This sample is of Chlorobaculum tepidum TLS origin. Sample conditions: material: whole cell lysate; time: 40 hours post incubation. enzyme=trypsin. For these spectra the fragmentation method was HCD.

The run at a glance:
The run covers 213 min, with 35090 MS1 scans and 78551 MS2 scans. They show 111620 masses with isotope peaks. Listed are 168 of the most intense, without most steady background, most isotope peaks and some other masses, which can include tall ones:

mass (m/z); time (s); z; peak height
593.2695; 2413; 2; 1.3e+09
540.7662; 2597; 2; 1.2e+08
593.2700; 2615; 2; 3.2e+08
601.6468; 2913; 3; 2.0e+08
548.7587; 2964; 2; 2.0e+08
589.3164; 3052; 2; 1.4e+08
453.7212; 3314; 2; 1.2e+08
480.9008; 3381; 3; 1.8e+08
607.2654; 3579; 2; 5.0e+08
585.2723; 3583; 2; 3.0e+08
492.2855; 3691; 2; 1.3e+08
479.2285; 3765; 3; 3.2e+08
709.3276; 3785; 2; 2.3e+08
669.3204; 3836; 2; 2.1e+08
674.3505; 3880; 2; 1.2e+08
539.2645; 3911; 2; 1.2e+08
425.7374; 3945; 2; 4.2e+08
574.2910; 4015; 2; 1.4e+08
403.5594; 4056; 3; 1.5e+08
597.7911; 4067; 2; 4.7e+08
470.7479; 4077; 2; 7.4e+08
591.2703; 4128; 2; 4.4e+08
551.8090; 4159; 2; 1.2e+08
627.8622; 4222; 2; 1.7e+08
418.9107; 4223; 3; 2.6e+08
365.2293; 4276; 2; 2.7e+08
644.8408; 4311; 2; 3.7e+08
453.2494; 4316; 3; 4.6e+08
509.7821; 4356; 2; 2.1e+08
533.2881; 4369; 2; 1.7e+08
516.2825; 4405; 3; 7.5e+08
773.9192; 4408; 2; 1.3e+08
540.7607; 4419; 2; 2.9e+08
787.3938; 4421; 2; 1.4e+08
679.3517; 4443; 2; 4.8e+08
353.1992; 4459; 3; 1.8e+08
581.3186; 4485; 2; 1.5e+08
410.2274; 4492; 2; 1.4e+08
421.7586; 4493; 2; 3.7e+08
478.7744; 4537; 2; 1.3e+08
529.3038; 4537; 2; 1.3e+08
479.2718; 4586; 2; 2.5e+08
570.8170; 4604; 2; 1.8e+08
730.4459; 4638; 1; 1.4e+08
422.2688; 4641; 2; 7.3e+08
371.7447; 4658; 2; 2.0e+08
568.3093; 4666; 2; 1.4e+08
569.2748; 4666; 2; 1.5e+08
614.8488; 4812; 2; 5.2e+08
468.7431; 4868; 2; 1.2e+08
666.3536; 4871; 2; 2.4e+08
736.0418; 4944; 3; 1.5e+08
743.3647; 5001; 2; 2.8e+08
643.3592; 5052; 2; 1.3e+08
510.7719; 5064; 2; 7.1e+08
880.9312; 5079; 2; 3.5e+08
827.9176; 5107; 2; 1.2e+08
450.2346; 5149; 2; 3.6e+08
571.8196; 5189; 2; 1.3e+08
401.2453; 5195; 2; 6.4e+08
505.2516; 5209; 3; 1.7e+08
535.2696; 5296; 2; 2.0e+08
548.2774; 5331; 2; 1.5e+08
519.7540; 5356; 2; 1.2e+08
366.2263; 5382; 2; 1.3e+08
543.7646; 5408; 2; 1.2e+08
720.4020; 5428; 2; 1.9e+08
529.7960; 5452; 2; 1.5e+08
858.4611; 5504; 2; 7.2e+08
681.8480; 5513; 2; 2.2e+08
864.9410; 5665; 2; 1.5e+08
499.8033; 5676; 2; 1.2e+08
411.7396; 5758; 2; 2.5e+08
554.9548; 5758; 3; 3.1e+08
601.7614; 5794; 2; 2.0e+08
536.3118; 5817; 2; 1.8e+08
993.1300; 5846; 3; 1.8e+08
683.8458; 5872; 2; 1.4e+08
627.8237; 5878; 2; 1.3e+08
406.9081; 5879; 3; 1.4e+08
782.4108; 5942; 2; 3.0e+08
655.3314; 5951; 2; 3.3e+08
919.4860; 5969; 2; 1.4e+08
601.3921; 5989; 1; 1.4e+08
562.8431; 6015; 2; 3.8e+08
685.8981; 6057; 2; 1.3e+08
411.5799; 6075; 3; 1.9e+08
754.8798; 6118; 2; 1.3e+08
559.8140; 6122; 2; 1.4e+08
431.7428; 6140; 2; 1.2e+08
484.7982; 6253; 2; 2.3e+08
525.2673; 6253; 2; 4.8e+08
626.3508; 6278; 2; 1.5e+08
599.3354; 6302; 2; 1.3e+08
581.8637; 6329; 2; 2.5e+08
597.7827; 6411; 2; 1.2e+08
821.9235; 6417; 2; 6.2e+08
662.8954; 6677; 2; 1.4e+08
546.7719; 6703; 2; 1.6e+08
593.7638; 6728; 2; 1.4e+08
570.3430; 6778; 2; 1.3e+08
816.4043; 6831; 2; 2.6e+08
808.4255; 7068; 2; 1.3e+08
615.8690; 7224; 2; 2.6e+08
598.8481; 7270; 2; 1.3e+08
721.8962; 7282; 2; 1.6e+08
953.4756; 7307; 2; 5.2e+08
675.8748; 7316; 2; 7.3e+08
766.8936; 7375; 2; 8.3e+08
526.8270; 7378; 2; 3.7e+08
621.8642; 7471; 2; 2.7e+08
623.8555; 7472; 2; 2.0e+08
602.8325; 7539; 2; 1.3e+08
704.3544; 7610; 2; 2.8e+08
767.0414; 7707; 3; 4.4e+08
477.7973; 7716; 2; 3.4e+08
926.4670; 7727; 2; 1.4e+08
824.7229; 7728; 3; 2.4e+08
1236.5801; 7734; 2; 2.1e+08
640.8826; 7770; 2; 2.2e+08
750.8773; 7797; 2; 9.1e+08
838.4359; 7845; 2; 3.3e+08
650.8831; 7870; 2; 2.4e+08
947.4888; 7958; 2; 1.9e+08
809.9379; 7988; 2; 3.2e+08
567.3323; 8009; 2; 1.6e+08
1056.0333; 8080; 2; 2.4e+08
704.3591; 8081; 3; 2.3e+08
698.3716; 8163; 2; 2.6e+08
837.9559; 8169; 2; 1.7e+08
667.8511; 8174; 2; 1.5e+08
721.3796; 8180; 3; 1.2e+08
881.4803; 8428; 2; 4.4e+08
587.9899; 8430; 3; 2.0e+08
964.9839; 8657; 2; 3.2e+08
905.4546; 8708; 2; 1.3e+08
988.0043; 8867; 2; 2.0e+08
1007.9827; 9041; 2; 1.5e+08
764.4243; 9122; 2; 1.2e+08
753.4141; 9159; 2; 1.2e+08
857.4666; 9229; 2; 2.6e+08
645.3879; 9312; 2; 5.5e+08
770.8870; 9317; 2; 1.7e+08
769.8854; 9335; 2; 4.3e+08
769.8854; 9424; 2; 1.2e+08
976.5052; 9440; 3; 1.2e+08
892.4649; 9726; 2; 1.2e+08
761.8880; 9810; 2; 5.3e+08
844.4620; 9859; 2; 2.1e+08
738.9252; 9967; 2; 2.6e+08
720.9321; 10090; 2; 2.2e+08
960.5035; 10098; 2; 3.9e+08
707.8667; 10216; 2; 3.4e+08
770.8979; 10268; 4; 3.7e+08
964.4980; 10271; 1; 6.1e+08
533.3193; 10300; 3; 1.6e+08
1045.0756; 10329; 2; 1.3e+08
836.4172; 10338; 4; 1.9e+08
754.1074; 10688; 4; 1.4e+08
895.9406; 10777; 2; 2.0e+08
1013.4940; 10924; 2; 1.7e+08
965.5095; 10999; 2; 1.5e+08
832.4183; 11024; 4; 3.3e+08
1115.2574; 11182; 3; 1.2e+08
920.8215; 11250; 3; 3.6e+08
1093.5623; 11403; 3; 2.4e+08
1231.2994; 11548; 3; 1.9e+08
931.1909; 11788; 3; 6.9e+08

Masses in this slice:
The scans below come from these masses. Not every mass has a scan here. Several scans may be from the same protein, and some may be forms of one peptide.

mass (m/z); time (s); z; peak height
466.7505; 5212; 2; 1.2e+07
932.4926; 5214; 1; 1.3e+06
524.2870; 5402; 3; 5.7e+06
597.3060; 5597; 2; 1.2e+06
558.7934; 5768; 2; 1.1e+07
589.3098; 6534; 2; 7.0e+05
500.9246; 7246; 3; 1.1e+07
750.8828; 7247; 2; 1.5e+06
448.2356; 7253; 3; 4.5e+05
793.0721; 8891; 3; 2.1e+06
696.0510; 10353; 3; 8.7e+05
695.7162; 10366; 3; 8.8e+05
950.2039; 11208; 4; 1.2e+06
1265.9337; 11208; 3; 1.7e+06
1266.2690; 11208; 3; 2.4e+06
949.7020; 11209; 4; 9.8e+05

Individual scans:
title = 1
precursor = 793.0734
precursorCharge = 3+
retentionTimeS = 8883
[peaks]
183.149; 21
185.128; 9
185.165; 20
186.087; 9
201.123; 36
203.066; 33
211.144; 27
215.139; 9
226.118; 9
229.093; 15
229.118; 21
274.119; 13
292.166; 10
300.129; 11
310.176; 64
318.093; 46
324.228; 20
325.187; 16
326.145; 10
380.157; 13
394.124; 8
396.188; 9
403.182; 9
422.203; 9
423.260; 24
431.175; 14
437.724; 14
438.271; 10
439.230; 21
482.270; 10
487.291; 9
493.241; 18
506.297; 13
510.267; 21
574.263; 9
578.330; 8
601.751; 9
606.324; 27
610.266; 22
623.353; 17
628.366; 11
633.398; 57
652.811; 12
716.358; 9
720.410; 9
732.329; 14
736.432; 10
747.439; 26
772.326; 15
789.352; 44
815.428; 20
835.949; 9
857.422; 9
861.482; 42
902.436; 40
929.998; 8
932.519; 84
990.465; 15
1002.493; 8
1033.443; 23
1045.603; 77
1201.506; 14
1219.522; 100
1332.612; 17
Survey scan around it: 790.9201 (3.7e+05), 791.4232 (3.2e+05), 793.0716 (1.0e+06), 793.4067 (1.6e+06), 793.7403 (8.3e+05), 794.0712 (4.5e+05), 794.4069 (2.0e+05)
Possible sequences:
#1 WSDKGSAGISDDILANNPLIYK - secure
Peak assignments: 1219.522 -> b12; 932.519 -> y8; 1045.603 -> y9; 310.176 -> y2; 633.398 -> y5; 318.093 -> SDD internal; 789.352 -> b8; 861.482 -> y7; 902.436 -> b9; 201.123 -> IS internal; 203.066 -> SD internal; 211.144 -> PL internal; 747.439 -> y6; 423.260 -> y3; 610.266 -> b12^2; 229.118 -> DI internal; 183.149 -> PL-CO internal; 439.230 -> NNPL internal; 324.228 -> PLI internal; 1332.612 -> b13; 325.187 -> NPL internal; 772.326 -> b8-NH3; 229.093 -> NN internal; 732.329 -> b7; 431.175 -> ISDD internal; 1201.506 -> b12-H2O; 274.119 -> b2; 300.129 -> ANN internal; 326.145 -> NNP internal; 292.166 -> y2-H2O; 438.271 -> NPLI internal; 574.263 -> b5; 186.087 -> AN internal; 185.128 -> LA internal; 601.751 -> b12-NH3^2; 487.291 -> PLIY internal

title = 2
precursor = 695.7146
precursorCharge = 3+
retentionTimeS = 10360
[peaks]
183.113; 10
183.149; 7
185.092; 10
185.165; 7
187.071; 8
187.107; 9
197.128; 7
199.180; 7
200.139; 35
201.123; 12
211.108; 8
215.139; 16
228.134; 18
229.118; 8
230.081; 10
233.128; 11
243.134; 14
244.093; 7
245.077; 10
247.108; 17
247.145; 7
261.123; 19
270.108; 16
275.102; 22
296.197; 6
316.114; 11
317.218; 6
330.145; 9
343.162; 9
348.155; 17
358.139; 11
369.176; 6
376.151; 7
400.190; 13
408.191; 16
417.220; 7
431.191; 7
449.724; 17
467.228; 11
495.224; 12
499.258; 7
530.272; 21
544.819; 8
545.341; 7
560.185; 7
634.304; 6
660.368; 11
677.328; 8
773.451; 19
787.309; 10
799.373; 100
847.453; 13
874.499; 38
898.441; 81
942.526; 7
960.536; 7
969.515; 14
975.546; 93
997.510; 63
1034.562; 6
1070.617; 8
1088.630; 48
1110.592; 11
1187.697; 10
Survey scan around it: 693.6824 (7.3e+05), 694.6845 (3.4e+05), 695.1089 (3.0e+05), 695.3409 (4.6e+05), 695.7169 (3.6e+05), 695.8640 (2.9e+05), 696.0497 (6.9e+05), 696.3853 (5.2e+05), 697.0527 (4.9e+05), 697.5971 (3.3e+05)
Possible sequences:
#1 RFPEPGDVVLTTIDRLEK - secure
Peak assignments: 799.373 -> b7; 975.546 -> y8; 898.441 -> b8; 997.510 -> b9; 1088.630 -> y9; 874.499 -> y7; 530.272 -> b4; 773.451 -> y6; 449.724 -> b8^2; 215.139 -> LT internal; 270.108 -> PGD internal; 969.515 -> a9; 243.134 -> LE internal; 400.190 -> b7^2; 201.123 -> ID-CO internal; 660.368 -> y5; 1110.592 -> b10; 1187.697 -> y10; 544.819 -> y9^2; 1070.617 -> y9-H2O; 229.118 -> ID internal; 545.341 -> y4; 499.258 -> b9^2; 197.128 -> LT-H2O internal; 369.176 -> PGDV internal

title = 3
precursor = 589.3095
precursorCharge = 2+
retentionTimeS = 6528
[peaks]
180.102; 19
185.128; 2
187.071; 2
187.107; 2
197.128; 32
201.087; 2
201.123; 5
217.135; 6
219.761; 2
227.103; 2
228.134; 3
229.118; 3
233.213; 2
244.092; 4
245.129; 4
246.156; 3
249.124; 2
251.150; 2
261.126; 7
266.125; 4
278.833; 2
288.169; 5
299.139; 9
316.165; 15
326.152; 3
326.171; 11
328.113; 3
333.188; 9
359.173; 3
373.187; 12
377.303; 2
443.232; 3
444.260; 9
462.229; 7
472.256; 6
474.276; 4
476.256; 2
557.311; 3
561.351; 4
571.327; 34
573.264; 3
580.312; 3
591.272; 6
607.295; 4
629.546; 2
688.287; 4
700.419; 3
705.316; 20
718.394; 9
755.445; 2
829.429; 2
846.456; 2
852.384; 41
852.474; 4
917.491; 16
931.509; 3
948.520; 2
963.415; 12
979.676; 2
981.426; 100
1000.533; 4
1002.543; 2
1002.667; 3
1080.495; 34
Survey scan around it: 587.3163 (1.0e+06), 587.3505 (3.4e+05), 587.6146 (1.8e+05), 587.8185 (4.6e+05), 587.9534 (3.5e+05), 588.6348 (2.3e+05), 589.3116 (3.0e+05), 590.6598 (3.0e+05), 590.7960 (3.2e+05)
Possible sequences:
#1 IM[Oxidation]AQFPPMVK - secure
Peak assignments: 571.327 -> y5; 197.128 -> b2-CH4SO; 917.491 -> y8; 718.394 -> y6; 261.126 -> b2; 474.276 -> y4; 1000.533 -> y9-CH4SO; 607.295 -> b5; 557.311 -> precursor-CH4SO^2; 829.429 -> y7-NH3; 846.456 -> y7

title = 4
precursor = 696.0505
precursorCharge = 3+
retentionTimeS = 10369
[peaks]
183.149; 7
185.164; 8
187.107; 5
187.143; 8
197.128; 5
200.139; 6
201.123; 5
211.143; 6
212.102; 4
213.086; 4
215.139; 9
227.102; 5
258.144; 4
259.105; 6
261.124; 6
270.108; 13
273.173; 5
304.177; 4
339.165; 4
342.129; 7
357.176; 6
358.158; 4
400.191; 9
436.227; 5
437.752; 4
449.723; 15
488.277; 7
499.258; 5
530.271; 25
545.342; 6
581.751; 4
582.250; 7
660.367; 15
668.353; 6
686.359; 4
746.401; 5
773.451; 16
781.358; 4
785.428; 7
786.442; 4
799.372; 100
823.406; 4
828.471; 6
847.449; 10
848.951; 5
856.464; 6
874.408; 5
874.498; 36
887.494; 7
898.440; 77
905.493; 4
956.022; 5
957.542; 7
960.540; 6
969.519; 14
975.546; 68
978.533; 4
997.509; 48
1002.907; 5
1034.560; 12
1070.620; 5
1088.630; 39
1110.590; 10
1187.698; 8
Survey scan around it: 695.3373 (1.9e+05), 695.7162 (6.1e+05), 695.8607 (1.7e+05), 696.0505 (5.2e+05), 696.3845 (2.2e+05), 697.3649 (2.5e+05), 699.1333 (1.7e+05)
Possible sequences:
#1 RFPEPGDVVLTTIDRLEK via the M+1 peak - secure
Peak assignments: 799.372 -> b7; 898.440 -> b8; 975.546 -> y8; 997.509 -> b9; 1088.630 -> y9; 874.498 -> y7; 530.271 -> b4; 773.451 -> y6; 449.723 -> b8^2; 660.367 -> y5; 969.519 -> a9; 270.108 -> PGD internal; 1110.590 -> b10; 400.191 -> b7^2; 215.139 -> LT internal; 1187.698 -> y10; 187.143 -> LT-CO internal; 957.542 -> y8-H2O; 488.277 -> y8^2; 545.342 -> y4; 1070.620 -> y9-H2O; 956.022 -> y17-H2O^2; 273.173 -> y4^2; 197.128 -> LT-H2O internal; 227.102 -> PE internal; 499.258 -> b9^2; 848.951 -> b15^2; 304.177 -> b2; 437.752 -> y7^2; 905.493 -> b16^2; 258.144 -> y2-H2O; 781.358 -> b7-H2O

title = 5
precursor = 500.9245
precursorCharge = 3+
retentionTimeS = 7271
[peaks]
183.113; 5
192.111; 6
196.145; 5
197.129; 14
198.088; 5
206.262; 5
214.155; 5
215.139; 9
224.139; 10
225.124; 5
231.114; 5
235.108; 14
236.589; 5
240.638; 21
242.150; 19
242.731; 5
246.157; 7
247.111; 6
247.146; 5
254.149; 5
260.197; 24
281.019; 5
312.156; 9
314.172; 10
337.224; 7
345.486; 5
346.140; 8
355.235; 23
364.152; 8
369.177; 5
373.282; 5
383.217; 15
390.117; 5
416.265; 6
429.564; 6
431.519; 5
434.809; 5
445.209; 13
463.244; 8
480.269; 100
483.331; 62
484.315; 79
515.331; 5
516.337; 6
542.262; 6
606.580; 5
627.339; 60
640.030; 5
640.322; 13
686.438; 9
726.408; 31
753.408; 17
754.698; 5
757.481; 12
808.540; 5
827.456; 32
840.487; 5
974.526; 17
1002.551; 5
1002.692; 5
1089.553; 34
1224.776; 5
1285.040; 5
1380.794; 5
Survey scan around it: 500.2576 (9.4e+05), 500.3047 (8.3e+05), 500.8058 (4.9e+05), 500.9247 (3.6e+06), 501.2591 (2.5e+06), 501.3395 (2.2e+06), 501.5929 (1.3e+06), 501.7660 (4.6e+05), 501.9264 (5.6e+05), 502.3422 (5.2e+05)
Possible sequences:
#1 ASGPVDFTVFPHAR - secure
Peak assignments: 480.269 -> y4; 627.339 -> y5; 1089.553 -> y9; 827.456 -> y7; 726.408 -> y6; 240.638 -> y4^2; 974.526 -> y8; 383.217 -> y3; 197.129 -> PV internal; 314.172 -> y5^2; 312.156 -> PVD internal; 463.244 -> y4-NH3; 346.140 -> DFT-H2O internal; 364.152 -> DFT internal; 246.157 -> y2; 192.111 -> y3^2; 198.088 -> b3-H2O; 369.177 -> GPVD internal; 254.149 -> GPV internal; 247.146 -> VF internal

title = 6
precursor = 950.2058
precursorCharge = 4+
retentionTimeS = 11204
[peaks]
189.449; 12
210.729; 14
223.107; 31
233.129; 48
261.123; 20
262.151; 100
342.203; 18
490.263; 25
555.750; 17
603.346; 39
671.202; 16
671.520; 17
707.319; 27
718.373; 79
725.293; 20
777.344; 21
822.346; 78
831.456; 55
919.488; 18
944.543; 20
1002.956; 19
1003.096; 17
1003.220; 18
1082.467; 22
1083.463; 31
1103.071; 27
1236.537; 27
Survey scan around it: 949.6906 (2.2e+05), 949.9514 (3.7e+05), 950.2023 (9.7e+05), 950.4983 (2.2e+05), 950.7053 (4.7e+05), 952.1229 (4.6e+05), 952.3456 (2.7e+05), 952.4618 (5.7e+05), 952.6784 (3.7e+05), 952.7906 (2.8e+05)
Possible sequences:
#1 SYPPYWYDPYPYPVFSHYEEGTLIIDIIDSR via the M+2 peak - uncertain
Peak assignments: 262.151 -> y2; 718.373 -> y6; 822.346 -> PPYWYD internal; 831.456 -> y7; 233.129 -> YP-CO internal; 603.346 -> y5; 223.107 -> a2; 707.319 -> PPYWY internal; 490.263 -> y4; 944.543 -> y8; 725.293 -> PYWYD internal; 261.123 -> YP internal; 342.203 -> IID internal

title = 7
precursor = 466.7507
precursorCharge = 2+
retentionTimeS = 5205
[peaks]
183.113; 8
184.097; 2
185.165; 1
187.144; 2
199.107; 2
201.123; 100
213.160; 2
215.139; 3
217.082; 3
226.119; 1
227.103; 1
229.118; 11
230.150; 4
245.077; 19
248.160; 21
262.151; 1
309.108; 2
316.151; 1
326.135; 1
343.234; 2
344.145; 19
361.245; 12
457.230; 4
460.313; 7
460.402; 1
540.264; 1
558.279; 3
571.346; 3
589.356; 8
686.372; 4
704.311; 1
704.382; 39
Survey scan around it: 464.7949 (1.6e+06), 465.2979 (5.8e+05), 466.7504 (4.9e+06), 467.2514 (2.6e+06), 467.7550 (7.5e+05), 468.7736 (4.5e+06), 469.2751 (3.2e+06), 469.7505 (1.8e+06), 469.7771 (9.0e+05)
Possible sequences:
#1 DLDEVLTK - secure
Peak assignments: 201.123 -> a2; 704.382 -> y6; 248.160 -> y2; 344.145 -> b3; 245.077 -> DE internal; 361.245 -> y3; 229.118 -> b2; 589.356 -> y5; 460.313 -> y4; 457.230 -> LDEV internal; 230.150 -> y2-H2O; 686.372 -> y6-H2O; 571.346 -> y5-H2O; 217.082 -> DE-CO internal; 215.139 -> LT internal; 213.160 -> VL internal; 187.144 -> LT-CO internal; 343.234 -> y3-H2O; 185.165 -> VL-CO internal; 316.151 -> a3; 326.135 -> b3-H2O

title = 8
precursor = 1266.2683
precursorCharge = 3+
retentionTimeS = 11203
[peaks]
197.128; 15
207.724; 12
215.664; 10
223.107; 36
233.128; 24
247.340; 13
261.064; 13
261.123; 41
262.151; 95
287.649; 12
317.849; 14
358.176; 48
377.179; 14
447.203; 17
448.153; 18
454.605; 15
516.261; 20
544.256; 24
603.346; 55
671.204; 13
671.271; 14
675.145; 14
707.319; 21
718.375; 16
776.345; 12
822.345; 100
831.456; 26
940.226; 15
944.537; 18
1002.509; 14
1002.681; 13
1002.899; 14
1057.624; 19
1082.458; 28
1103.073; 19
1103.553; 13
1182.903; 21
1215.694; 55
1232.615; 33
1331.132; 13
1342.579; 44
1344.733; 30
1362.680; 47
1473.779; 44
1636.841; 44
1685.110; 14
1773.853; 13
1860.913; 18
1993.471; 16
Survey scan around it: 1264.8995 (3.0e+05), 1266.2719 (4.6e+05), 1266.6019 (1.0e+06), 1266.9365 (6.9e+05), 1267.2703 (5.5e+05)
Possible sequences:
#1 SYPPYWYDPYPYPVFSHYEEGTLIIDIIDSR via the M+1 peak - probable
Peak assignments: 822.345 -> PPYWYD internal; 262.151 -> y2; 603.346 -> y5; 1215.694 -> y11; 358.176 -> YPP internal; 1362.680 -> y23^2; 1636.841 -> y14; 1473.779 -> y13; 261.123 -> YP internal; 223.107 -> a2; 1232.615 -> y21^2; 1344.733 -> y12; 831.456 -> y7; 233.128 -> YP-CO internal; 544.256 -> PPYW internal; 707.319 -> PPYWY internal; 1057.624 -> y9; 944.537 -> y8; 447.203 -> PYW internal; 718.375 -> y6; 197.128 -> PV internal; 377.179 -> y3; 776.345 -> b6-H2O

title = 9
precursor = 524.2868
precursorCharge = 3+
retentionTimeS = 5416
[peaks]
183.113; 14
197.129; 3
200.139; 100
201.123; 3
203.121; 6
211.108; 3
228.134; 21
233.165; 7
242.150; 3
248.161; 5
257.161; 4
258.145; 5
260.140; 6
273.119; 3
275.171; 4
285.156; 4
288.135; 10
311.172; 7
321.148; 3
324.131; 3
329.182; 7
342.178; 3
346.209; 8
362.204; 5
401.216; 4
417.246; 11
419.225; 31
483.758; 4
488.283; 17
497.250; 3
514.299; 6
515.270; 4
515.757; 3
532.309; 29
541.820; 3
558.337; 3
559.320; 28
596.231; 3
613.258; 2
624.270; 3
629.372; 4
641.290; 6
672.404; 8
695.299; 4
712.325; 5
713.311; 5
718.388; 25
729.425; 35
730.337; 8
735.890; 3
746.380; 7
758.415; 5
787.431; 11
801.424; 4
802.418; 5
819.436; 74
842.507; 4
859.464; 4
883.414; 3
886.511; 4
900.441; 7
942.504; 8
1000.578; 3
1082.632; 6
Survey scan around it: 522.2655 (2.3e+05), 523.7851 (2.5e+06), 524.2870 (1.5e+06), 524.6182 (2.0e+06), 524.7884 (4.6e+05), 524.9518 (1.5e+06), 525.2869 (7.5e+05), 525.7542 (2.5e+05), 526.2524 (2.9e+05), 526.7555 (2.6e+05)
Possible sequences:
#1 VMQEPVKEAAQLAR via the M+1 peak - favoured
Peak assignments: 1082.632 -> y10; 203.121 -> a2; 758.415 -> y7; 629.372 -> y6; 886.511 -> y8; 541.820 -> y10^2; 735.890 -> y13^2; 558.337 -> y5

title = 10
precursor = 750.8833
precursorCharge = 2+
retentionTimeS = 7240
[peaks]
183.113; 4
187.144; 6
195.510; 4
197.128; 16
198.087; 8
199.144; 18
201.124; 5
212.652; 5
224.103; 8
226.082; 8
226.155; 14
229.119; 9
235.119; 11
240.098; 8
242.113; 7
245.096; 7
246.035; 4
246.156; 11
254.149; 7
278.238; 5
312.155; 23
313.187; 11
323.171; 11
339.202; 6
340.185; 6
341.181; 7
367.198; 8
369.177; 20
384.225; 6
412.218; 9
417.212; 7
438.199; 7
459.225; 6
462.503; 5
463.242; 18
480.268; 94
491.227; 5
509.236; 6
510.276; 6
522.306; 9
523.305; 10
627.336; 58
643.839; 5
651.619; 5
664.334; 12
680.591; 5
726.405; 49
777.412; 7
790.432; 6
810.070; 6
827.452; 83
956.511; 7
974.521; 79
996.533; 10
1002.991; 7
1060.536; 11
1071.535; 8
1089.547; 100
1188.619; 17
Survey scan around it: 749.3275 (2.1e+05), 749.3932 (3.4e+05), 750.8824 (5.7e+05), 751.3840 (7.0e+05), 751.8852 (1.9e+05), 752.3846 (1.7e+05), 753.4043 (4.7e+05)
The same neutral mass as scan 5, in a different charge state. Recurring here: that scan's y2, y4, y5, y6, y7, y8 and y9.
Possible sequences:
#1 ASGPVDFTVFPHAR - secure
Peak assignments: 1089.547 -> y9; 480.268 -> y4; 827.452 -> y7; 974.521 -> y8; 627.336 -> y5; 726.405 -> y6; 312.155 -> PVD internal; 369.177 -> GPVD internal; 463.242 -> y4-NH3; 1188.619 -> y10; 197.128 -> PV internal; 235.119 -> PH internal; 246.156 -> y2; 412.218 -> b5; 1071.535 -> y9-H2O; 198.087 -> b3-H2O; 224.103 -> SGP-H2O internal; 341.181 -> SGPV internal; 254.149 -> GPV internal; 242.113 -> SGP internal; 956.511 -> y8-H2O; 509.236 -> b6-H2O; 459.225 -> PVDF internal; 384.225 -> a5; 201.124 -> TV internal; 183.113 -> TV-H2O internal

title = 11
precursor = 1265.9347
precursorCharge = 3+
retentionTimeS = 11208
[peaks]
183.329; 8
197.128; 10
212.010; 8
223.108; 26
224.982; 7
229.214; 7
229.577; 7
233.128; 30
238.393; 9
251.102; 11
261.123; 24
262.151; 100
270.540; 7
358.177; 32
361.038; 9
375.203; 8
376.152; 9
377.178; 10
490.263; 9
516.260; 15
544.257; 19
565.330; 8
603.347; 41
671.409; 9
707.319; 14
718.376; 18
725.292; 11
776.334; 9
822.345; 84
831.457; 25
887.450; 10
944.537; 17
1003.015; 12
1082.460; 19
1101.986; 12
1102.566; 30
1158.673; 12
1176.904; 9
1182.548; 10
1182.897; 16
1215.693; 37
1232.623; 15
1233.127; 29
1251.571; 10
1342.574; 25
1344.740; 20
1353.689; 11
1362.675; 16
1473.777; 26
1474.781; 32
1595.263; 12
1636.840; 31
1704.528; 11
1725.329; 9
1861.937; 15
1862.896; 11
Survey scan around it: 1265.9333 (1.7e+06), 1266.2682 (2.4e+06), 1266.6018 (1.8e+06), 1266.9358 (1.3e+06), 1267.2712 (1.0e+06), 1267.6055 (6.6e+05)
Possible sequences:
#1 SYPPYWYDPYPYPVFSHYEEGTLIIDIIDSR - secure
Peak assignments: 262.151 -> y2; 822.345 -> PPYWYD internal; 603.347 -> y5; 1215.693 -> y11; 1474.781 -> y13 M+1; 358.177 -> YPP internal; 1636.840 -> y14; 1102.566 -> y19^2; 233.128 -> YP-CO internal; 1233.127 -> y21^2 M+1; 1473.777 -> y13; 223.108 -> a2; 831.457 -> y7; 261.123 -> YP internal; 1344.740 -> y12; 544.257 -> PPYW internal; 718.376 -> y6; 944.537 -> y8; 1362.675 -> y23^2; 1232.623 -> y21^2; 707.319 -> PPYWY internal; 1158.673 -> y10; 725.292 -> PYWYD internal; 251.102 -> b2; 887.450 -> y15^2; 377.178 -> y3; 197.128 -> PV internal; 376.152 -> YDP internal; 776.334 -> b6-H2O; 490.263 -> y4

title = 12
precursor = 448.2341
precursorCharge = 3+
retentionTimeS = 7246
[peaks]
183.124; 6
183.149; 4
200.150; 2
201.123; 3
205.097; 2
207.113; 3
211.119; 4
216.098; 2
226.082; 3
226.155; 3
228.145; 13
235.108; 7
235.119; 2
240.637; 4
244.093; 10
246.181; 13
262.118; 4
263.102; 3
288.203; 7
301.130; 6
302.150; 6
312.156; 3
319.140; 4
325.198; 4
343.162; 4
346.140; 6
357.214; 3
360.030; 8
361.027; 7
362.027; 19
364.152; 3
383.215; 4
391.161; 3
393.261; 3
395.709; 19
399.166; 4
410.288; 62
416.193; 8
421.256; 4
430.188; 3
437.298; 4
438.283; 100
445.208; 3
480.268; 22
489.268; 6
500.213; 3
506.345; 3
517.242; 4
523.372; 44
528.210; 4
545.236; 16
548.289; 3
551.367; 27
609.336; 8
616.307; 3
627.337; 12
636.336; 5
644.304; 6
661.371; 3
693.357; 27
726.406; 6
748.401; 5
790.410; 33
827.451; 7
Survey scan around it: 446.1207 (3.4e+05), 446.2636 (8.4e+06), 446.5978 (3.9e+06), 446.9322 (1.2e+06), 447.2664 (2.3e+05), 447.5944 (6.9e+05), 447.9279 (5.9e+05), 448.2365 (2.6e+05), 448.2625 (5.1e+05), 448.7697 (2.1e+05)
Compared with scan 5, the neutral mass is about 158.07 Da lighter. The peaks in common include that scan's y3, y4, y4^2, y5, y6 and y7.
Possible sequences:
#1 GPVDFTVFPHAR - favoured
Peak assignments: 480.268 -> y4; 228.145 -> y2-H2O; 627.337 -> y5; 827.451 -> y7; 726.406 -> y6; 240.637 -> y4^2; 383.215 -> y3; 226.155 -> a3

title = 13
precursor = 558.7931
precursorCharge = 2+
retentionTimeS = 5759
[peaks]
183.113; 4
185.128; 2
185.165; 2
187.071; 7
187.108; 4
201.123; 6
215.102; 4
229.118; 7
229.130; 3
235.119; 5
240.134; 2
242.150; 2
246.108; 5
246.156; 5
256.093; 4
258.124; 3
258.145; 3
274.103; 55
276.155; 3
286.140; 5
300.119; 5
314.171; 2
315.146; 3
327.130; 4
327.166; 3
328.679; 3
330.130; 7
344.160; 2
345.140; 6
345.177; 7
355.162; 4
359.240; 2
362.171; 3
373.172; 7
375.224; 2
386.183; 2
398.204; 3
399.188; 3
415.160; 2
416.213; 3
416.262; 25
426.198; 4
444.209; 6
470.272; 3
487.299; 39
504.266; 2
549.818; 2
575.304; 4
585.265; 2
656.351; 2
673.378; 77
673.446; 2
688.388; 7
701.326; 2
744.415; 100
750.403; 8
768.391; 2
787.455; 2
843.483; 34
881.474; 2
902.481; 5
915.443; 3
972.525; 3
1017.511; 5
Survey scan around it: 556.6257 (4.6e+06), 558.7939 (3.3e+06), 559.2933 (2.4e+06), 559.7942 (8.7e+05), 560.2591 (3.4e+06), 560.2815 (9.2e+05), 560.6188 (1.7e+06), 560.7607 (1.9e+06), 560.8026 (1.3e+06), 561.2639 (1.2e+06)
Possible sequences:
#1 SGEVAWAGIAR - secure
Peak assignments: 744.415 -> y7; 673.378 -> y6; 274.103 -> b3; 487.299 -> y5; 843.483 -> y8; 416.262 -> y4; 373.172 -> b4; 345.177 -> a4; 187.071 -> GE internal; 229.118 -> EV internal; 201.123 -> EV-CO internal; 444.209 -> b5; 246.108 -> a3; 286.140 -> GEV internal; 246.156 -> y2; 426.198 -> b5-H2O; 256.093 -> b3-H2O; 355.162 -> b4-H2O; 229.130 -> y2-NH3; 258.124 -> AW internal; 416.213 -> a5; 328.679 -> y6-NH3^2; 972.525 -> y9; 315.146 -> WAG internal; 470.272 -> y5-NH3; 656.351 -> y6-NH3; 242.150 -> AGI internal; 359.240 -> y3; 185.128 -> IA internal; 386.183 -> AWAG internal; 701.326 -> b7

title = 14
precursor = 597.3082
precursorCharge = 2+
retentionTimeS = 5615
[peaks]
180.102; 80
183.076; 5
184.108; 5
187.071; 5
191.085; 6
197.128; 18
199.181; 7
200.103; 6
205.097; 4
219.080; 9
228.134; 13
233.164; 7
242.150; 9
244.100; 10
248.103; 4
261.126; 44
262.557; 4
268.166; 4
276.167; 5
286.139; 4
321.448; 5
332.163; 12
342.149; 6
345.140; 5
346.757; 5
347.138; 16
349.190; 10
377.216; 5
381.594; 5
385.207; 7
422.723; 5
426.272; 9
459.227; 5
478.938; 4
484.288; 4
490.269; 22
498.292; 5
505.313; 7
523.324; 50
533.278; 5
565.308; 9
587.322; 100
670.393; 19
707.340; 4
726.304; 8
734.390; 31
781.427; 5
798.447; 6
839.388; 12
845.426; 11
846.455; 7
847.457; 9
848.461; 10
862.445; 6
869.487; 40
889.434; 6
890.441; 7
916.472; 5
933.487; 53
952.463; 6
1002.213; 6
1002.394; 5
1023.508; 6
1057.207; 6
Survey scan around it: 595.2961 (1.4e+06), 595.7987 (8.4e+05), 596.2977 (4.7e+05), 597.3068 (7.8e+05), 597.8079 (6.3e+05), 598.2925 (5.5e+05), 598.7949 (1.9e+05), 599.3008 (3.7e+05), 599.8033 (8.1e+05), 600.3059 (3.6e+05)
Against scan 3, this peptide measures about 16.00 Da heavier. The peaks in common include scan 3's b2. Moved by the same mass: that scan's y4 to 490.269, y5 to 587.322, y6 to 734.390, y7 to 862.445, y8 to 933.487.
Possible sequences:
#1 IM[Oxidation]AQFPPM[Oxidation]VK - secure
Peak assignments: 587.322 -> y5; 933.487 -> y8; 523.324 -> y5-CH4SO; 261.126 -> b2; 869.487 -> y8-CH4SO; 734.390 -> y6; 490.269 -> y4; 670.393 -> y6-CH4SO; 197.128 -> b2-CH4SO; 347.138 -> M[Oxidation]AQ internal; 332.163 -> b3; 845.426 -> y7-NH3; 565.308 -> precursor-CH4SO^2; 426.272 -> y4-CH4SO; 342.149 -> PPM[Oxidation] internal; 862.445 -> y7; 798.447 -> y7-CH4SO; 268.166 -> b3-CH4SO

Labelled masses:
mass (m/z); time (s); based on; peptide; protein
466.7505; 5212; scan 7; DLDEVLTK; DUF4136 domain-containing protein (Q8KCA5)
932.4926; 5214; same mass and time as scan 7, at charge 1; DLDEVLTK; DUF4136 domain-containing protein (Q8KCA5)
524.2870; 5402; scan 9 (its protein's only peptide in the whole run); VMQEPVKEAAQLAR via the M+1 peak (uncertain); Membrane protein, putative (Q8KFG3), if the peptide is right (rests on one peptide)
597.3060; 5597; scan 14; IM[Oxidation]AQFPPM[Oxidation]VK; DUF4136 domain-containing protein (Q8KCA5)
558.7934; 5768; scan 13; SGEVAWAGIAR; DUF4136 domain-containing protein (Q8KCA5)
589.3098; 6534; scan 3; IM[Oxidation]AQFPPMVK; DUF4136 domain-containing protein (Q8KCA5)
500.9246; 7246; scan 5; ASGPVDFTVFPHAR; DUF4136 domain-containing protein (Q8KCA5)
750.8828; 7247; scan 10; ASGPVDFTVFPHAR; DUF4136 domain-containing protein (Q8KCA5)
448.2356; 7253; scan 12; GPVDFTVFPHAR (uncertain); DUF4136 domain-containing protein (Q8KCA5), if the peptide is right
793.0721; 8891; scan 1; WSDKGSAGISDDILANNPLIYK; DUF4136 domain-containing protein (Q8KCA5)
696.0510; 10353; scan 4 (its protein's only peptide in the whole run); RFPEPGDVVLTTIDRLEK via the M+1 peak; Membrane protein, putative (Q8KFG3) (rests on one peptide)
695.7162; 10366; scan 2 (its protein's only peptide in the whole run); RFPEPGDVVLTTIDRLEK; Membrane protein, putative (Q8KFG3) (rests on one peptide)
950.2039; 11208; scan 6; SYPPYWYDPYPYPVFSHYEEGTLIIDIIDSR via the M+2 peak (uncertain); DUF4136 domain-containing protein (Q8KCA5), if the peptide is right
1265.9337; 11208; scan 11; SYPPYWYDPYPYPVFSHYEEGTLIIDIIDSR; DUF4136 domain-containing protein (Q8KCA5)
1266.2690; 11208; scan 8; SYPPYWYDPYPYPVFSHYEEGTLIIDIIDSR via the M+1 peak; DUF4136 domain-containing protein (Q8KCA5)
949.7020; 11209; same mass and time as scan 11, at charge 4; SYPPYWYDPYPYPVFSHYEEGTLIIDIIDSR; DUF4136 domain-containing protein (Q8KCA5)

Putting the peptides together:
- Scans 1, 3, 5, 7, 8, 10, 11, 13 and 14: 6 peptides of DUF4136 domain-containing protein (CT1519, Q8KCA5). These scans cover residues 42-63, 82-95, 122-163 and 178-195 of its 195 residues. Scans 6 and 12 may belong here too.